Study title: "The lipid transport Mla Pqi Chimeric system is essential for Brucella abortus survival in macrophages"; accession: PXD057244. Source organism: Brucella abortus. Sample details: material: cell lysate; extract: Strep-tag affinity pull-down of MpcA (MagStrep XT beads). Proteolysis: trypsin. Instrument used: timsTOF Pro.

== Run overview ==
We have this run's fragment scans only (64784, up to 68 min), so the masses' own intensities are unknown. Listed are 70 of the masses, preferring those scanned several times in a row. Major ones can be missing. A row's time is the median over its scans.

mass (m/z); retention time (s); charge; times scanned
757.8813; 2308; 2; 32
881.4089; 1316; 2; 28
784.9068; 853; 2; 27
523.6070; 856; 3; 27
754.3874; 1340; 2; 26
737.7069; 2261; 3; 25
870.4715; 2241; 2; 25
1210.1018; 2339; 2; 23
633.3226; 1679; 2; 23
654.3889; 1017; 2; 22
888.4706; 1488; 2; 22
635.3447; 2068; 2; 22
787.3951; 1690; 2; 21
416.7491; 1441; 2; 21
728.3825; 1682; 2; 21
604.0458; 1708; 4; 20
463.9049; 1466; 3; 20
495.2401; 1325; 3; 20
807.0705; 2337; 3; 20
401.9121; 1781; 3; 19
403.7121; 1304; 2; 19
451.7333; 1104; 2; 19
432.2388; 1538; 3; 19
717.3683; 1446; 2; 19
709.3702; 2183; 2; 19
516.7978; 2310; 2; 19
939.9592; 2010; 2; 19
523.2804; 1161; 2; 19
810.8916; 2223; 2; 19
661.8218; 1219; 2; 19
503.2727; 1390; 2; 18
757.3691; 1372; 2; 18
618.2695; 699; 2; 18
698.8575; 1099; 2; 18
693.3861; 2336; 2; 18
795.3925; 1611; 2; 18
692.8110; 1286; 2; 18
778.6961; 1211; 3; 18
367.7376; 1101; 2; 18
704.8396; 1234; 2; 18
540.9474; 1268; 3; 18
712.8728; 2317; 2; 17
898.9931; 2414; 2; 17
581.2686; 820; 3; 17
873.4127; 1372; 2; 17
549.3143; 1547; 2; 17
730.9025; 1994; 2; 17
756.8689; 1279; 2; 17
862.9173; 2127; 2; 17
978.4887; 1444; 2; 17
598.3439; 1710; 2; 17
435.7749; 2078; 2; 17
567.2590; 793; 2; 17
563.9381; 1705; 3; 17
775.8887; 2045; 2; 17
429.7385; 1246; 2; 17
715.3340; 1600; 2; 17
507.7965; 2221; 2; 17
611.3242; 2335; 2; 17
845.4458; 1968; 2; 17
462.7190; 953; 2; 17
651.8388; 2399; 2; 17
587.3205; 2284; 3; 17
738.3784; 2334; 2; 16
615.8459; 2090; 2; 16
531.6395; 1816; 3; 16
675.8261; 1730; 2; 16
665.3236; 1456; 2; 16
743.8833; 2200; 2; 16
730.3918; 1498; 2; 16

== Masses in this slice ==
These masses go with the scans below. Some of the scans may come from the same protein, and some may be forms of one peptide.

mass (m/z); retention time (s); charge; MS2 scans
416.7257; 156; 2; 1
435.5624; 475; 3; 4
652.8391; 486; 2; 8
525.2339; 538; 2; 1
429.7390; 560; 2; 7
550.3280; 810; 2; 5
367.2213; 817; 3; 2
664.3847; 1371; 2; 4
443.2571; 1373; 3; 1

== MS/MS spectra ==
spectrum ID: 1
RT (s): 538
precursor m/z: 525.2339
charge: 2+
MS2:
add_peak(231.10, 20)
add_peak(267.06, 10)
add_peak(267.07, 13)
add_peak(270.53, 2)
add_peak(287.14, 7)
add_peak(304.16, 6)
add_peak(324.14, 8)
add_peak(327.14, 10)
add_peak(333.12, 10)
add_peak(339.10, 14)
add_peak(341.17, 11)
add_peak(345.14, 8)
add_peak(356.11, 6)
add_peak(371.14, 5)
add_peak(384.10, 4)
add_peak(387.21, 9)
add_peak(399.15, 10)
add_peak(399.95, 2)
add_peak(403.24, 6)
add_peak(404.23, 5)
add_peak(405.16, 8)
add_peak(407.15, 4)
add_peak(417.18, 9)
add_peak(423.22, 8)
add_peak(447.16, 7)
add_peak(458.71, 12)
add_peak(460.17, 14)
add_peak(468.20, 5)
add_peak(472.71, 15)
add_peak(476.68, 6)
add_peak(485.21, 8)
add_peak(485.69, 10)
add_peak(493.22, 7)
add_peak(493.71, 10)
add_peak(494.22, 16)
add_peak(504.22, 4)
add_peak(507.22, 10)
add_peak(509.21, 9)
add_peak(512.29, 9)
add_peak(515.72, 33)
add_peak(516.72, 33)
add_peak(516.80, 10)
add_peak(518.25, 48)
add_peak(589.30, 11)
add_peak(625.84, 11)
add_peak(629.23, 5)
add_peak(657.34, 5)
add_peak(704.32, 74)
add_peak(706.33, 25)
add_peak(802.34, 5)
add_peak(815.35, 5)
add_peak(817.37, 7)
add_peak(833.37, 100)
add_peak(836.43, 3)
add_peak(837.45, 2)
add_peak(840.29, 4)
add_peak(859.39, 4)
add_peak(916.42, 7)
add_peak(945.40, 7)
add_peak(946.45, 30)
Peak annotations: -
Top hit: unidentified
A peptide near this m/z would explain some peaks: NTEDADVER (2+, m/z 524.73): y2 304.16, b3 345.14, b4 460.17, y4 518.25, y6 704.32, y7 833.37

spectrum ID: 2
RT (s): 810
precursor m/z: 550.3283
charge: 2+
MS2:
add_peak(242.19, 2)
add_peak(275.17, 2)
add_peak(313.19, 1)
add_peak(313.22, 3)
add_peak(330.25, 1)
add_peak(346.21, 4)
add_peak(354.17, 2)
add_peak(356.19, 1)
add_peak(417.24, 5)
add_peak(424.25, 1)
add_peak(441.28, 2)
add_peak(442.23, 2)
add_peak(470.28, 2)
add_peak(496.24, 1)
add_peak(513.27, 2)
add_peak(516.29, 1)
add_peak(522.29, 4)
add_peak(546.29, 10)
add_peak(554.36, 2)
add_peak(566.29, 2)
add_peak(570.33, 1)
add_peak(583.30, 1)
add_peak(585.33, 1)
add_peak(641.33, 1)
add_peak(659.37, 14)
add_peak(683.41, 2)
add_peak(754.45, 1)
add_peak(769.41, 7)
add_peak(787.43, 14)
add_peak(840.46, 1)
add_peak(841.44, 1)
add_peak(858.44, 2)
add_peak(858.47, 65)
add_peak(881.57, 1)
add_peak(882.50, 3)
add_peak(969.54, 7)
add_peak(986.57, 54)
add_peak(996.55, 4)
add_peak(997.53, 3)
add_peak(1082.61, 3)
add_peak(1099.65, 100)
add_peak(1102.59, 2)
Peak annotations: {"275.17": "y3", "346.21": "y4", "417.24": "y5", "546.29": "y6", "659.37": "y7", "787.43": "y8", "858.47": "y9", "986.57": "y10", "242.19": "b2", "313.22": "b3", "441.28": "b4", "554.36": "b5", "683.41": "b6", "754.45": "b7", "882.50": "b9", "769.41": "y8-18", "840.46": "y9-18", "841.44": "y9-17", "969.54": "y10-17", "424.25": "b4-17", "1099.65": "precursor", "313.19": "AQL internal"}
Top hit: IKAQLEAAGAK (prob. 0.99)
Source protein: Large ribosomal subunit protein bL12 (rplL, P0A470)

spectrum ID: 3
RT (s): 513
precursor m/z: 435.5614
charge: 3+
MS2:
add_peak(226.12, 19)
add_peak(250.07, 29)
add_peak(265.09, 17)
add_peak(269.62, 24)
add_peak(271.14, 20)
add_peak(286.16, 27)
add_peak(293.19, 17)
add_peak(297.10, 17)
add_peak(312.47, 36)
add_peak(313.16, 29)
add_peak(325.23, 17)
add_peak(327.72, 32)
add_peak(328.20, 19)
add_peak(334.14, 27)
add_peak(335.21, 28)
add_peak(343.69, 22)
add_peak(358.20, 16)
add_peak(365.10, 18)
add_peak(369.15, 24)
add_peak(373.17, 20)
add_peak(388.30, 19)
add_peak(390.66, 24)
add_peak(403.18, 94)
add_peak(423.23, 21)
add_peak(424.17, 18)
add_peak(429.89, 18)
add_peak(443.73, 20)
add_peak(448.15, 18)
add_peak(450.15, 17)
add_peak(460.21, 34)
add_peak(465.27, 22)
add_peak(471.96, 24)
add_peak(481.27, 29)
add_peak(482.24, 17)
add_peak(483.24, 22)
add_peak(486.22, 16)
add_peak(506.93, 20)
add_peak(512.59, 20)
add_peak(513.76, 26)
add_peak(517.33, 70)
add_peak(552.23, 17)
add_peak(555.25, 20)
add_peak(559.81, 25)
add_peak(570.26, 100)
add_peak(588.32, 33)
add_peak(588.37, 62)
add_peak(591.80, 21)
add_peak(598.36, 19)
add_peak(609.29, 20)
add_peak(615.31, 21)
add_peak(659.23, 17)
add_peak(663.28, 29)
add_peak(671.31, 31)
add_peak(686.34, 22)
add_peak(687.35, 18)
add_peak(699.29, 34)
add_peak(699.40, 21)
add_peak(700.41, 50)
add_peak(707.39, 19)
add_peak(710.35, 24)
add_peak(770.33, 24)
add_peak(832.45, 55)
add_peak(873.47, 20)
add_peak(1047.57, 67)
Peak annotations: {"388.30": "y3", "517.33": "y4", "588.37": "y5", "832.45": "y7", "1047.57": "y9", "559.81": "y10(2+)", "588.32": "y11(2+)", "699.40": "y6-18", "570.26": "b6-18", "770.33": "b8-18", "429.89": "precursor-17(3+)", "373.17": "KDE internal", "460.21": "SKDE internal"}
Top hit: EGASKDEAEKIK (prob. 0.99)
Source protein: Large ribosomal subunit protein bL12 (rplL, P0A470)

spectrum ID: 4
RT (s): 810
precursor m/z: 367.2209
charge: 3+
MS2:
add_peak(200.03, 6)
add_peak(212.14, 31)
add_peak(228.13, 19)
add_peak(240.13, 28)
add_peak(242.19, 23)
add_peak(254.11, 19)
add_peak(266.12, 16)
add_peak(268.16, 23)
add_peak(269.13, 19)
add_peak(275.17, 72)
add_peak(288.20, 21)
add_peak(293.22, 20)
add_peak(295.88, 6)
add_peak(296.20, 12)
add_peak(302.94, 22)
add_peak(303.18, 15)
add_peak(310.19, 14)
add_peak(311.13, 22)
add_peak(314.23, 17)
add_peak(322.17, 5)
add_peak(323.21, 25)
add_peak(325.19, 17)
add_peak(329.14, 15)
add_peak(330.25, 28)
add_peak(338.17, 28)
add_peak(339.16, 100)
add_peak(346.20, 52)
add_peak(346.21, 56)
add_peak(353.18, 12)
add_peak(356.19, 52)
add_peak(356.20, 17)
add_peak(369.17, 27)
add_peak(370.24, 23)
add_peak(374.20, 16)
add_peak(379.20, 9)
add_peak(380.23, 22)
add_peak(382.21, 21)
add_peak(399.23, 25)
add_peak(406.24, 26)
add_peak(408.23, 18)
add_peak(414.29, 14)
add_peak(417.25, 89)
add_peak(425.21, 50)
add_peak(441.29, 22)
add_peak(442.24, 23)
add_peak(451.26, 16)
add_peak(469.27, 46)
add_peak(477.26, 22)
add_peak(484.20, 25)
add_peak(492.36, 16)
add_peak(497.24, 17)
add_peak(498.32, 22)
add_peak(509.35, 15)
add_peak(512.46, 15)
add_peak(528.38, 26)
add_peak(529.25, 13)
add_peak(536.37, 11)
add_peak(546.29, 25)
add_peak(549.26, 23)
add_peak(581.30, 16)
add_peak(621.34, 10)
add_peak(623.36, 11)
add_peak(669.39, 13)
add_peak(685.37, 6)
Same neutral mass as scan 2, at another charge and at about the same time. The peaks in common include that scan's b2, b4, y3, y4, y5 and y6.
Peak annotations: {"275.17": "y3", "346.20": "y4", "417.25": "y5", "546.29": "y6", "242.19": "b2", "441.29": "b4", "529.25": "y6-17", "296.20": "b3-17", "212.14": "b4-18(2+)", "536.37": "b5-18"}
Top hit: IKAQLEAAGAK (prob. 0.99)
Source protein: Large ribosomal subunit protein bL12 (rplL, P0A470)

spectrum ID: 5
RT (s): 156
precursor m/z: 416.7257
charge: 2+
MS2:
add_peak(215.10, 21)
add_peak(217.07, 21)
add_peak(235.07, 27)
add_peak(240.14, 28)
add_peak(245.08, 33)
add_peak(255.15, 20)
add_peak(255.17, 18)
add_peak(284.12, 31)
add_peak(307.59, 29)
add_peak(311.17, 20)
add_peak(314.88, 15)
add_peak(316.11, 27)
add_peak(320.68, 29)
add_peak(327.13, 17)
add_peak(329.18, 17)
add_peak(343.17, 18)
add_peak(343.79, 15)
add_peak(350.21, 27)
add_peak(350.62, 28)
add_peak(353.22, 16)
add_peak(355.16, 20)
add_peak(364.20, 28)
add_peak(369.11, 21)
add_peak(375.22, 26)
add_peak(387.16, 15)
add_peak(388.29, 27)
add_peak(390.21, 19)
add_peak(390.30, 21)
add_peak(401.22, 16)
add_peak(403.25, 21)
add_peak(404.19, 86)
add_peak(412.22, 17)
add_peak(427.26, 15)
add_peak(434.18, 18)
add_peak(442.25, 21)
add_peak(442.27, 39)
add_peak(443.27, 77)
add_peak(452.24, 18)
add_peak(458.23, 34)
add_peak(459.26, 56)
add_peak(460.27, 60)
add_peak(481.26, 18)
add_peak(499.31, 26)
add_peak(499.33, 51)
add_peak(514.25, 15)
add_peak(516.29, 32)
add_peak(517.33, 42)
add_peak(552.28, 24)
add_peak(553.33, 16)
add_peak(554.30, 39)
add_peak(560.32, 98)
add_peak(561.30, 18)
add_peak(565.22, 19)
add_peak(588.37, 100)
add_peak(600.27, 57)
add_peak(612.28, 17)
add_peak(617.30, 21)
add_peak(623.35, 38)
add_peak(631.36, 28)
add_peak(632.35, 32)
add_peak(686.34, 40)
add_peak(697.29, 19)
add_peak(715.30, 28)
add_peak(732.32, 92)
Relative to scan 3, this peptide measures about 472.23 Da lighter. Shared peaks include scan 3's y3, y4 and y5.
Peak annotations: {"388.29": "y3", "517.33": "y4", "588.37": "y5", "245.08": "b2", "316.11": "b3", "686.34": "b6", "499.33": "y4-18", "350.21": "y6-18(2+)"}
Top hit: DEAEKIK (prob. 0.95)
Source protein: Large ribosomal subunit protein bL12 (rplL, P0A470)

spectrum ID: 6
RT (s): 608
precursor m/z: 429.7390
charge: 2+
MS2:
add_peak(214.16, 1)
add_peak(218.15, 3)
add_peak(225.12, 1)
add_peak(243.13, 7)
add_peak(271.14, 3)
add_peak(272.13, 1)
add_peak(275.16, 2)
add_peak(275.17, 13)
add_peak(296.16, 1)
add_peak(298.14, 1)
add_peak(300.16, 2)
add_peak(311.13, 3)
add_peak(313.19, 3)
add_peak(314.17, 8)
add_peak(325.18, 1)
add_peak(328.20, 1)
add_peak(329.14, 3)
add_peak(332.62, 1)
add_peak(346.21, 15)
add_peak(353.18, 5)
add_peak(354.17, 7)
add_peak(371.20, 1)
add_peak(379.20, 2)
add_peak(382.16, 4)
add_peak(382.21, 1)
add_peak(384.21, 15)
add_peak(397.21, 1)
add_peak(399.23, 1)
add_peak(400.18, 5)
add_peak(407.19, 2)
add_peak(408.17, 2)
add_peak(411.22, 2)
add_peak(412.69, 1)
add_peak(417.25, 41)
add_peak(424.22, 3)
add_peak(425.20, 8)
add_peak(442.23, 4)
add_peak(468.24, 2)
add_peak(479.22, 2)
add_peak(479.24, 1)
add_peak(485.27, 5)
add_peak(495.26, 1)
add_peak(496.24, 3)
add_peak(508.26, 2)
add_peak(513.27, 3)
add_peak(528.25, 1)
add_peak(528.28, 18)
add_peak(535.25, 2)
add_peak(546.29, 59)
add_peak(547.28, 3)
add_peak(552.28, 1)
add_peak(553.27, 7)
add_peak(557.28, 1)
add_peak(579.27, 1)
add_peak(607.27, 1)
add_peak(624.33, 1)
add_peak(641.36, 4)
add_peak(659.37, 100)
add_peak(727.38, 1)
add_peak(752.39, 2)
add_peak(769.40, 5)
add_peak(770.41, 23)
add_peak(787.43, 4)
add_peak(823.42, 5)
Relative to scan 4, this peptide measures about 241.18 Da lighter. Shared peaks include that scan's y3, y4, y5 and y6.
Peak annotations: {"218.15": "y2", "275.17": "y3", "346.21": "y4", "417.25": "y5", "546.29": "y6", "659.37": "y7", "787.43": "y8", "313.19": "b3", "442.23": "b4", "513.27": "b5", "528.28": "y6-18", "641.36": "y7-18", "770.41": "y8-17", "296.16": "b3-17", "424.22": "b4-18", "425.20": "b4-17", "495.26": "b5-18", "496.24": "b5-17", "485.27": "a5", "243.13": "LE internal", "272.13": "EAA internal", "314.17": "LEA internal", "329.14": "EAAG internal"}
Top hit: AQLEAAGAK (prob. 0.99)
Source protein: Large ribosomal subunit protein bL12 (rplL, P0A470)

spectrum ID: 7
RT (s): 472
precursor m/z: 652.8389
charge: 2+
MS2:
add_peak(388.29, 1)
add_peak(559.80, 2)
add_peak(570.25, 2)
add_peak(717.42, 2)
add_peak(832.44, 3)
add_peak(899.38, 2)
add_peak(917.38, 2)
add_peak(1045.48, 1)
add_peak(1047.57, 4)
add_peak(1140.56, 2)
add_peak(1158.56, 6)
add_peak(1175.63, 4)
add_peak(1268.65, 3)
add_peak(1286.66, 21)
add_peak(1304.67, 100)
Same neutral mass as scan 3, in a different charge state. The peaks in common include that scan's y3, y7, y9 and y10(2+).
Peak annotations: {"388.29": "y3", "717.42": "y6", "832.44": "y7", "1047.57": "y9", "559.80": "y10(2+)", "1175.63": "y11", "917.38": "b9", "1045.48": "b10", "1158.56": "b11", "570.25": "b6-18", "899.38": "b9-18", "1140.56": "b11-18", "1304.67": "precursor"}
Top hit: EGASKDEAEKIK (prob. 0.99)
Source protein: Large ribosomal subunit protein bL12 (rplL, P0A470)

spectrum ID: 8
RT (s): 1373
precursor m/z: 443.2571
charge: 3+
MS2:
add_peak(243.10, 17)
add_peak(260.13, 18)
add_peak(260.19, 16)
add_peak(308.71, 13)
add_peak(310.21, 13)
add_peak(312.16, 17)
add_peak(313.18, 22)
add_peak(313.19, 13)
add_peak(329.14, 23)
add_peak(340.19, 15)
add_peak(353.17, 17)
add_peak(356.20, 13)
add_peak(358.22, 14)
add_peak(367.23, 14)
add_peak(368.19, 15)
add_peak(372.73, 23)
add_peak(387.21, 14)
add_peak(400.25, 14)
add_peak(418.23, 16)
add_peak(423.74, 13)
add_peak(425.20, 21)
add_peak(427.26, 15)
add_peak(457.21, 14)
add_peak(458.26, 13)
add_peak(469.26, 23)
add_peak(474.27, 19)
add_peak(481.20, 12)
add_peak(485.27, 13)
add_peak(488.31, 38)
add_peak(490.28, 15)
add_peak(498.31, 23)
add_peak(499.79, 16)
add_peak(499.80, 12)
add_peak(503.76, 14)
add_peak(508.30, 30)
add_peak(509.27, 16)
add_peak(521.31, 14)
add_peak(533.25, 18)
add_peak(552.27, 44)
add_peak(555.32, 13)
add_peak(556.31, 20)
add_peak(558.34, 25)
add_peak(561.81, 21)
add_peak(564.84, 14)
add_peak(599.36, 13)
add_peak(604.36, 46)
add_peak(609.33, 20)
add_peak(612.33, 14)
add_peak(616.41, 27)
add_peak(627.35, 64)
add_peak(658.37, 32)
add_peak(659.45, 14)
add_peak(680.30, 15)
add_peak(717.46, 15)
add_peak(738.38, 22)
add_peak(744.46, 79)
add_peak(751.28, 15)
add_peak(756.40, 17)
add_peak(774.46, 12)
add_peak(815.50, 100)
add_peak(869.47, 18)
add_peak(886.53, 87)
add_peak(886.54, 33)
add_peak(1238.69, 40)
Against scan 6, the neutral mass is about 469.29 Da heavier. Recurring here: scan 6's b3. Shifted by that mass: that scan's y3 to 744.46 (y7 here), y4 to 815.50 (y8 here), y5 to 886.53 (y9 here).
Peak annotations: {"488.31": "y4", "616.41": "y5", "308.71": "y5(2+)", "744.46": "y7", "815.50": "y8", "886.53": "y9", "508.30": "y10(2+)", "564.84": "y11(2+)", "313.19": "b3", "425.20": "b4-17", "329.14": "EAAG internal"}
Top hit: AQLEAAGAKVELK (prob. 0.99)
Source protein: Large ribosomal subunit protein bL12 (rplL, P0A470)

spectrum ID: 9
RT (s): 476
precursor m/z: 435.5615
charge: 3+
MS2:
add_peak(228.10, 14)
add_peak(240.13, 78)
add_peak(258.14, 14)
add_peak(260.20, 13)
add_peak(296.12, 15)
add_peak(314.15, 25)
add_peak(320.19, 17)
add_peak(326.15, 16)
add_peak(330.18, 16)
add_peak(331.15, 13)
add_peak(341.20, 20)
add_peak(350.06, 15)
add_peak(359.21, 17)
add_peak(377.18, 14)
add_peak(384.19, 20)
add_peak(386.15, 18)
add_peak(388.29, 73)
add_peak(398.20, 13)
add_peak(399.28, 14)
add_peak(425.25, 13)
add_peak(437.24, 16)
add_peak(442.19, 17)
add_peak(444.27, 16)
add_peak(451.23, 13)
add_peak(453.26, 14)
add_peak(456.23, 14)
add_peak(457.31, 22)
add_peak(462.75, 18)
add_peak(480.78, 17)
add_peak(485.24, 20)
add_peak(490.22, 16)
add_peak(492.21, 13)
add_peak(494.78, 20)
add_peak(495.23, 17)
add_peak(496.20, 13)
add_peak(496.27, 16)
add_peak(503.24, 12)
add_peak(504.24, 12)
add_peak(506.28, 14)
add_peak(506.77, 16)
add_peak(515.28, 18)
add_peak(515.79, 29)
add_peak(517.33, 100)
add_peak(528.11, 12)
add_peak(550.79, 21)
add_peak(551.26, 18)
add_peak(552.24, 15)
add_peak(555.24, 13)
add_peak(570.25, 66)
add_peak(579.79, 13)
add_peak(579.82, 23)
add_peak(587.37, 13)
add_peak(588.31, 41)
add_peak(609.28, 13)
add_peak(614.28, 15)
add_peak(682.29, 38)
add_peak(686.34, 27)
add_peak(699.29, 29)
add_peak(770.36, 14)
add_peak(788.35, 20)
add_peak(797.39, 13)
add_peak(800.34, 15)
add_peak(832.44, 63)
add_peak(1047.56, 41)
Same precursor as scan 3. Shared peaks include scan 3's y3, y4, y7, y9 and y11(2+).
Peak annotations: {"260.20": "y2", "388.29": "y3", "517.33": "y4", "359.21": "y6(2+)", "832.44": "y7", "480.78": "y8(2+)", "1047.56": "y9", "588.31": "y11(2+)", "788.35": "b8", "579.79": "b11(2+)", "515.28": "y9-18(2+)", "570.25": "b6-18", "699.29": "b7-18"}
Top hit: EGASKDEAEKIK (prob. 0.99)
Source protein: Large ribosomal subunit protein bL12 (rplL, P0A470)

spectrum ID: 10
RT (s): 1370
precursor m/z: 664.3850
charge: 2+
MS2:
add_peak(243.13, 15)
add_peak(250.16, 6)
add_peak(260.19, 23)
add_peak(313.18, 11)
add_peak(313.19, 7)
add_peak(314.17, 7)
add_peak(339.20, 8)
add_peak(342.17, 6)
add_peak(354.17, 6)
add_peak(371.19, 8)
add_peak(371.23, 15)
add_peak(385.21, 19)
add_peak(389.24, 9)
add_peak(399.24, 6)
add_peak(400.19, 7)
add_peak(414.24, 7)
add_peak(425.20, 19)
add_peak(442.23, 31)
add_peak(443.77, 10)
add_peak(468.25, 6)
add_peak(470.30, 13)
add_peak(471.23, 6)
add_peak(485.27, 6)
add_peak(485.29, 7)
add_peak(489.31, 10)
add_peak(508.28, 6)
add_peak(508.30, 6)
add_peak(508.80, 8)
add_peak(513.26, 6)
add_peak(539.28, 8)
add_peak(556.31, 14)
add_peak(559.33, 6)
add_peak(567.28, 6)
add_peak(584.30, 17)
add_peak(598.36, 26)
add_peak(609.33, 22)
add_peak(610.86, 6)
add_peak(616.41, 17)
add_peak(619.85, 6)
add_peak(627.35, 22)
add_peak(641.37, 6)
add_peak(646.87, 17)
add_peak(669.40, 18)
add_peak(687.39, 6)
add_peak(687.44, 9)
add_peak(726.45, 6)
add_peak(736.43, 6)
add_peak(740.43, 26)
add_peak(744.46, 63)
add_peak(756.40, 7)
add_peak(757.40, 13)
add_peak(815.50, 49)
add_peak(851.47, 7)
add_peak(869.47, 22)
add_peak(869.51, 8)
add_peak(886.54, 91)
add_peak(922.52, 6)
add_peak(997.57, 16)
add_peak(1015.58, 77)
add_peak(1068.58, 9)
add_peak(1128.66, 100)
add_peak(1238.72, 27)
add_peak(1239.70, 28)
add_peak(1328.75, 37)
The same neutral mass as scan 8, at another charge and at about the same time. Shared peaks include that scan's b3, y5, y7, y8, y9 and y10(2+).
Peak annotations: {"260.19": "y2", "389.24": "y3", "616.41": "y5", "687.44": "y6", "744.46": "y7", "815.50": "y8", "886.54": "y9", "443.77": "y9(2+)", "1015.58": "y10", "508.30": "y10(2+)", "1128.66": "y11", "313.19": "b3", "442.23": "b4", "513.26": "b5", "584.30": "b6", "1068.58": "b11", "371.23": "y3-18", "470.30": "y4-18", "726.45": "y7-18", "869.51": "y9-17", "997.57": "y10-18", "1238.72": "y12-18", "1239.70": "y12-17", "425.20": "b4-17", "567.28": "b6-17", "556.31": "a6", "243.13": "LE internal", "314.17": "LEA internal", "371.19": "QLE internal", "385.21": "LEAA internal"}
Top hit: AQLEAAGAKVELK (prob. 0.99)
Source protein: Large ribosomal subunit protein bL12 (rplL, P0A470)

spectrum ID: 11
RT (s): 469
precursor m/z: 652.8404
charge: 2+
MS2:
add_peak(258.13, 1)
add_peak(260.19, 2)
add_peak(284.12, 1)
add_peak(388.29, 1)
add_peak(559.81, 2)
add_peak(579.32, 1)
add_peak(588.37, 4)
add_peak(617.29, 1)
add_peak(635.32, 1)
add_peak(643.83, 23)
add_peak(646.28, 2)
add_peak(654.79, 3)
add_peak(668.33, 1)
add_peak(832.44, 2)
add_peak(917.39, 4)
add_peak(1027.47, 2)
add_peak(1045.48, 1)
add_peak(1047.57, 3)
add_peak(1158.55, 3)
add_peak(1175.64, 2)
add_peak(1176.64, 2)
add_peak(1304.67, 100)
The same precursor as scan 7 and at about the same time. Recurring here: scan 7's b9, b10, b11, y3, y7, y9, y10(2+) and y11.
Peak annotations: {"260.19": "y2", "388.29": "y3", "588.37": "y5", "832.44": "y7", "1047.57": "y9", "559.81": "y10(2+)", "1175.64": "y11", "917.39": "b9", "1045.48": "b10", "1158.55": "b11", "579.32": "y11-18(2+)", "1027.47": "b10-18", "643.83": "precursor-18(2+)", "1304.67": "precursor", "1176.64": "y11 M+1"}
Top hit: EGASKDEAEKIK (prob. 0.99)
Source protein: Large ribosomal subunit protein bL12 (rplL, P0A470)

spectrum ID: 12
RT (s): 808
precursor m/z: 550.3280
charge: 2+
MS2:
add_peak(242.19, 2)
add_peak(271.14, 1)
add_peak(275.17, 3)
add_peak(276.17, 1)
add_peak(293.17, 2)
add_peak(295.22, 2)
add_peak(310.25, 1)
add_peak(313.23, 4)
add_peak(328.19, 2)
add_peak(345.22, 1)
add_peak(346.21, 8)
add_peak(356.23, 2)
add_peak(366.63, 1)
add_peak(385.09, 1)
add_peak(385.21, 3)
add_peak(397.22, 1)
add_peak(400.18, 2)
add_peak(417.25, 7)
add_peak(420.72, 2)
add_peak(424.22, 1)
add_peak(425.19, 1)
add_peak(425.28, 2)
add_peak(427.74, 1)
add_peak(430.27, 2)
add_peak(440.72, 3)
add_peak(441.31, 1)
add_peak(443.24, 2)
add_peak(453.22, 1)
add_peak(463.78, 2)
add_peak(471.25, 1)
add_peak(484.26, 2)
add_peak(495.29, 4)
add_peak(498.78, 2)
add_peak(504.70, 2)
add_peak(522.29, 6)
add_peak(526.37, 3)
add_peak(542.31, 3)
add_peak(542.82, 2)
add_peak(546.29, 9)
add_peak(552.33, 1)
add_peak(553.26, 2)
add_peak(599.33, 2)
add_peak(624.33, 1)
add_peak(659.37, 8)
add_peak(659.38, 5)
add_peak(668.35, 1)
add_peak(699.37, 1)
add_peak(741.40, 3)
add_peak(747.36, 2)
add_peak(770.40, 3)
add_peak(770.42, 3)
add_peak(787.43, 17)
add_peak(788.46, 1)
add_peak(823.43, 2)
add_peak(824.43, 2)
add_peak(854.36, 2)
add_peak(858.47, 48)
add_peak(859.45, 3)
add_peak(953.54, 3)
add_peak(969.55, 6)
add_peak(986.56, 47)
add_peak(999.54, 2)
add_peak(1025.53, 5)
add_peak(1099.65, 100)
The same neutral mass as scan 4, in a different charge state and at about the same time. Recurring here: that scan's b2, y3, y4, y5 and y6.
Peak annotations: {"275.17": "y3", "346.21": "y4", "417.25": "y5", "546.29": "y6", "787.43": "y8", "858.47": "y9", "986.56": "y10", "242.19": "b2", "313.23": "b3", "953.54": "b10", "770.40": "y8-17", "385.21": "y8-18(2+)", "1099.65": "precursor", "271.14": "AAGA internal"}
Top hit: IKAQLEAAGAK (prob. 0.99)
Source protein: Large ribosomal subunit protein bL12 (rplL, P0A470)

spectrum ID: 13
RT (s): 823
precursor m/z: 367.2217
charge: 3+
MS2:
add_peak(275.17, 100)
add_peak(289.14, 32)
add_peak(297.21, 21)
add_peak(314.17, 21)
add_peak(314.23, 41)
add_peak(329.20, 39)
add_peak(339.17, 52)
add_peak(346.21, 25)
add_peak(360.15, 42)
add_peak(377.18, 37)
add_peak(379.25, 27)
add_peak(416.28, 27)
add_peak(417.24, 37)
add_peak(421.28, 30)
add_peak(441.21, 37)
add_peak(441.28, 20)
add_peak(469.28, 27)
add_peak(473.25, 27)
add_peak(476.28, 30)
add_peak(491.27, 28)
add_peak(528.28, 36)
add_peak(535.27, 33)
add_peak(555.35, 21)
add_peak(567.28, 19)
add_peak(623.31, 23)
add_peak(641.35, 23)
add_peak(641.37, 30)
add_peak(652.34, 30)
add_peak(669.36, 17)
The same neutral mass as scan 2, at another charge and at about the same time. The peaks in common include scan 2's b4, y3, y4 and y5.
Peak annotations: {"275.17": "y3", "346.21": "y4", "417.24": "y5", "441.28": "b4", "528.28": "y6-18", "641.35": "y7-18"}
Top hit: IKAQLEAAGAK (prob. 0.90)
Source protein: Large ribosomal subunit protein bL12 (rplL, P0A470)

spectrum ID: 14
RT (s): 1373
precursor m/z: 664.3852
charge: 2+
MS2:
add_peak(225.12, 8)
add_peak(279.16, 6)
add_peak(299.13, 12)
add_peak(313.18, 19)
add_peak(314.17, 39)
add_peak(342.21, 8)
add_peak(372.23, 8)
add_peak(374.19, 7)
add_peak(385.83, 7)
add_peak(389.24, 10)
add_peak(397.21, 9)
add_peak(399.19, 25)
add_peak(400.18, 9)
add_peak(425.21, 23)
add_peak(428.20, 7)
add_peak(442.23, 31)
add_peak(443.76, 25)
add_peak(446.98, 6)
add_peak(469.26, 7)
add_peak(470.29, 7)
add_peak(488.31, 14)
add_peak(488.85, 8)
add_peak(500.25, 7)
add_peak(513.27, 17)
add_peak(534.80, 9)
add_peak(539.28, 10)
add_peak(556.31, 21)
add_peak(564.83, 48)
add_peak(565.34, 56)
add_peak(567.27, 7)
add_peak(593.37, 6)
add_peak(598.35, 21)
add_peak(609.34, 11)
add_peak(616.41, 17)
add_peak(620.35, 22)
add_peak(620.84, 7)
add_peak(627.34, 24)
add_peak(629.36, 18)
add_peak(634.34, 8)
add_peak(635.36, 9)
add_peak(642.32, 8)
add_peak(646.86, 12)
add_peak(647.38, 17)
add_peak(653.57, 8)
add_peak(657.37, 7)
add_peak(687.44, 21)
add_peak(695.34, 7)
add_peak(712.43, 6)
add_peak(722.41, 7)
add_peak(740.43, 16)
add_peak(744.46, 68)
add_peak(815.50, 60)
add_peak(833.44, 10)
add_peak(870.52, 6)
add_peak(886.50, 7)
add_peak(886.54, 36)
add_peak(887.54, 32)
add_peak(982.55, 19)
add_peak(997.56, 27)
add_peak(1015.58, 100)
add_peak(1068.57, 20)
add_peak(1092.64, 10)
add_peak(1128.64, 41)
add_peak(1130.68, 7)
The same precursor as scan 10 and at about the same time. Shared peaks include that scan's y5, y6, y7, y8, y9, y9(2+), y10 and y11.
Peak annotations: {"389.24": "y3", "488.31": "y4", "616.41": "y5", "687.44": "y6", "744.46": "y7", "815.50": "y8", "886.54": "y9", "443.76": "y9(2+)", "1015.58": "y10", "1128.64": "y11", "564.83": "y11(2+)", "313.18": "b3", "442.23": "b4", "513.27": "b5", "1068.57": "b11", "534.80": "b11(2+)", "470.29": "y4-18", "997.56": "y10-18", "556.31": "y11-17(2+)", "620.35": "y12-17(2+)", "425.21": "b4-17", "567.27": "b6-17", "695.34": "b8-17", "314.17": "LEA internal"}
Top hit: AQLEAAGAKVELK (prob. 0.99)
Source protein: Large ribosomal subunit protein bL12 (rplL, P0A470)

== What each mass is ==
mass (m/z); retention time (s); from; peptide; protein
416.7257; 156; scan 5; DEAEKIK; rplL
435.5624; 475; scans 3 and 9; EGASKDEAEKIK; rplL
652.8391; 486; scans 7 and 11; EGASKDEAEKIK; rplL
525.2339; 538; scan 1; unassigned; -
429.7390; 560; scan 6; AQLEAAGAK; rplL
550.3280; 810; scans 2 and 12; IKAQLEAAGAK; rplL
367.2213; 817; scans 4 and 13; IKAQLEAAGAK; rplL
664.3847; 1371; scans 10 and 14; AQLEAAGAKVELK; rplL
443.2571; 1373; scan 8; AQLEAAGAKVELK; rplL

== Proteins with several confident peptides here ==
- Scans 2, 3, 4, 5, 6, 7, 8, 9, 10, 11, 12, 13 and 14: 5 peptides of Large ribosomal subunit protein bL12 (rplL, P0A470). These scans cover residues 100-124 of its 124 residues.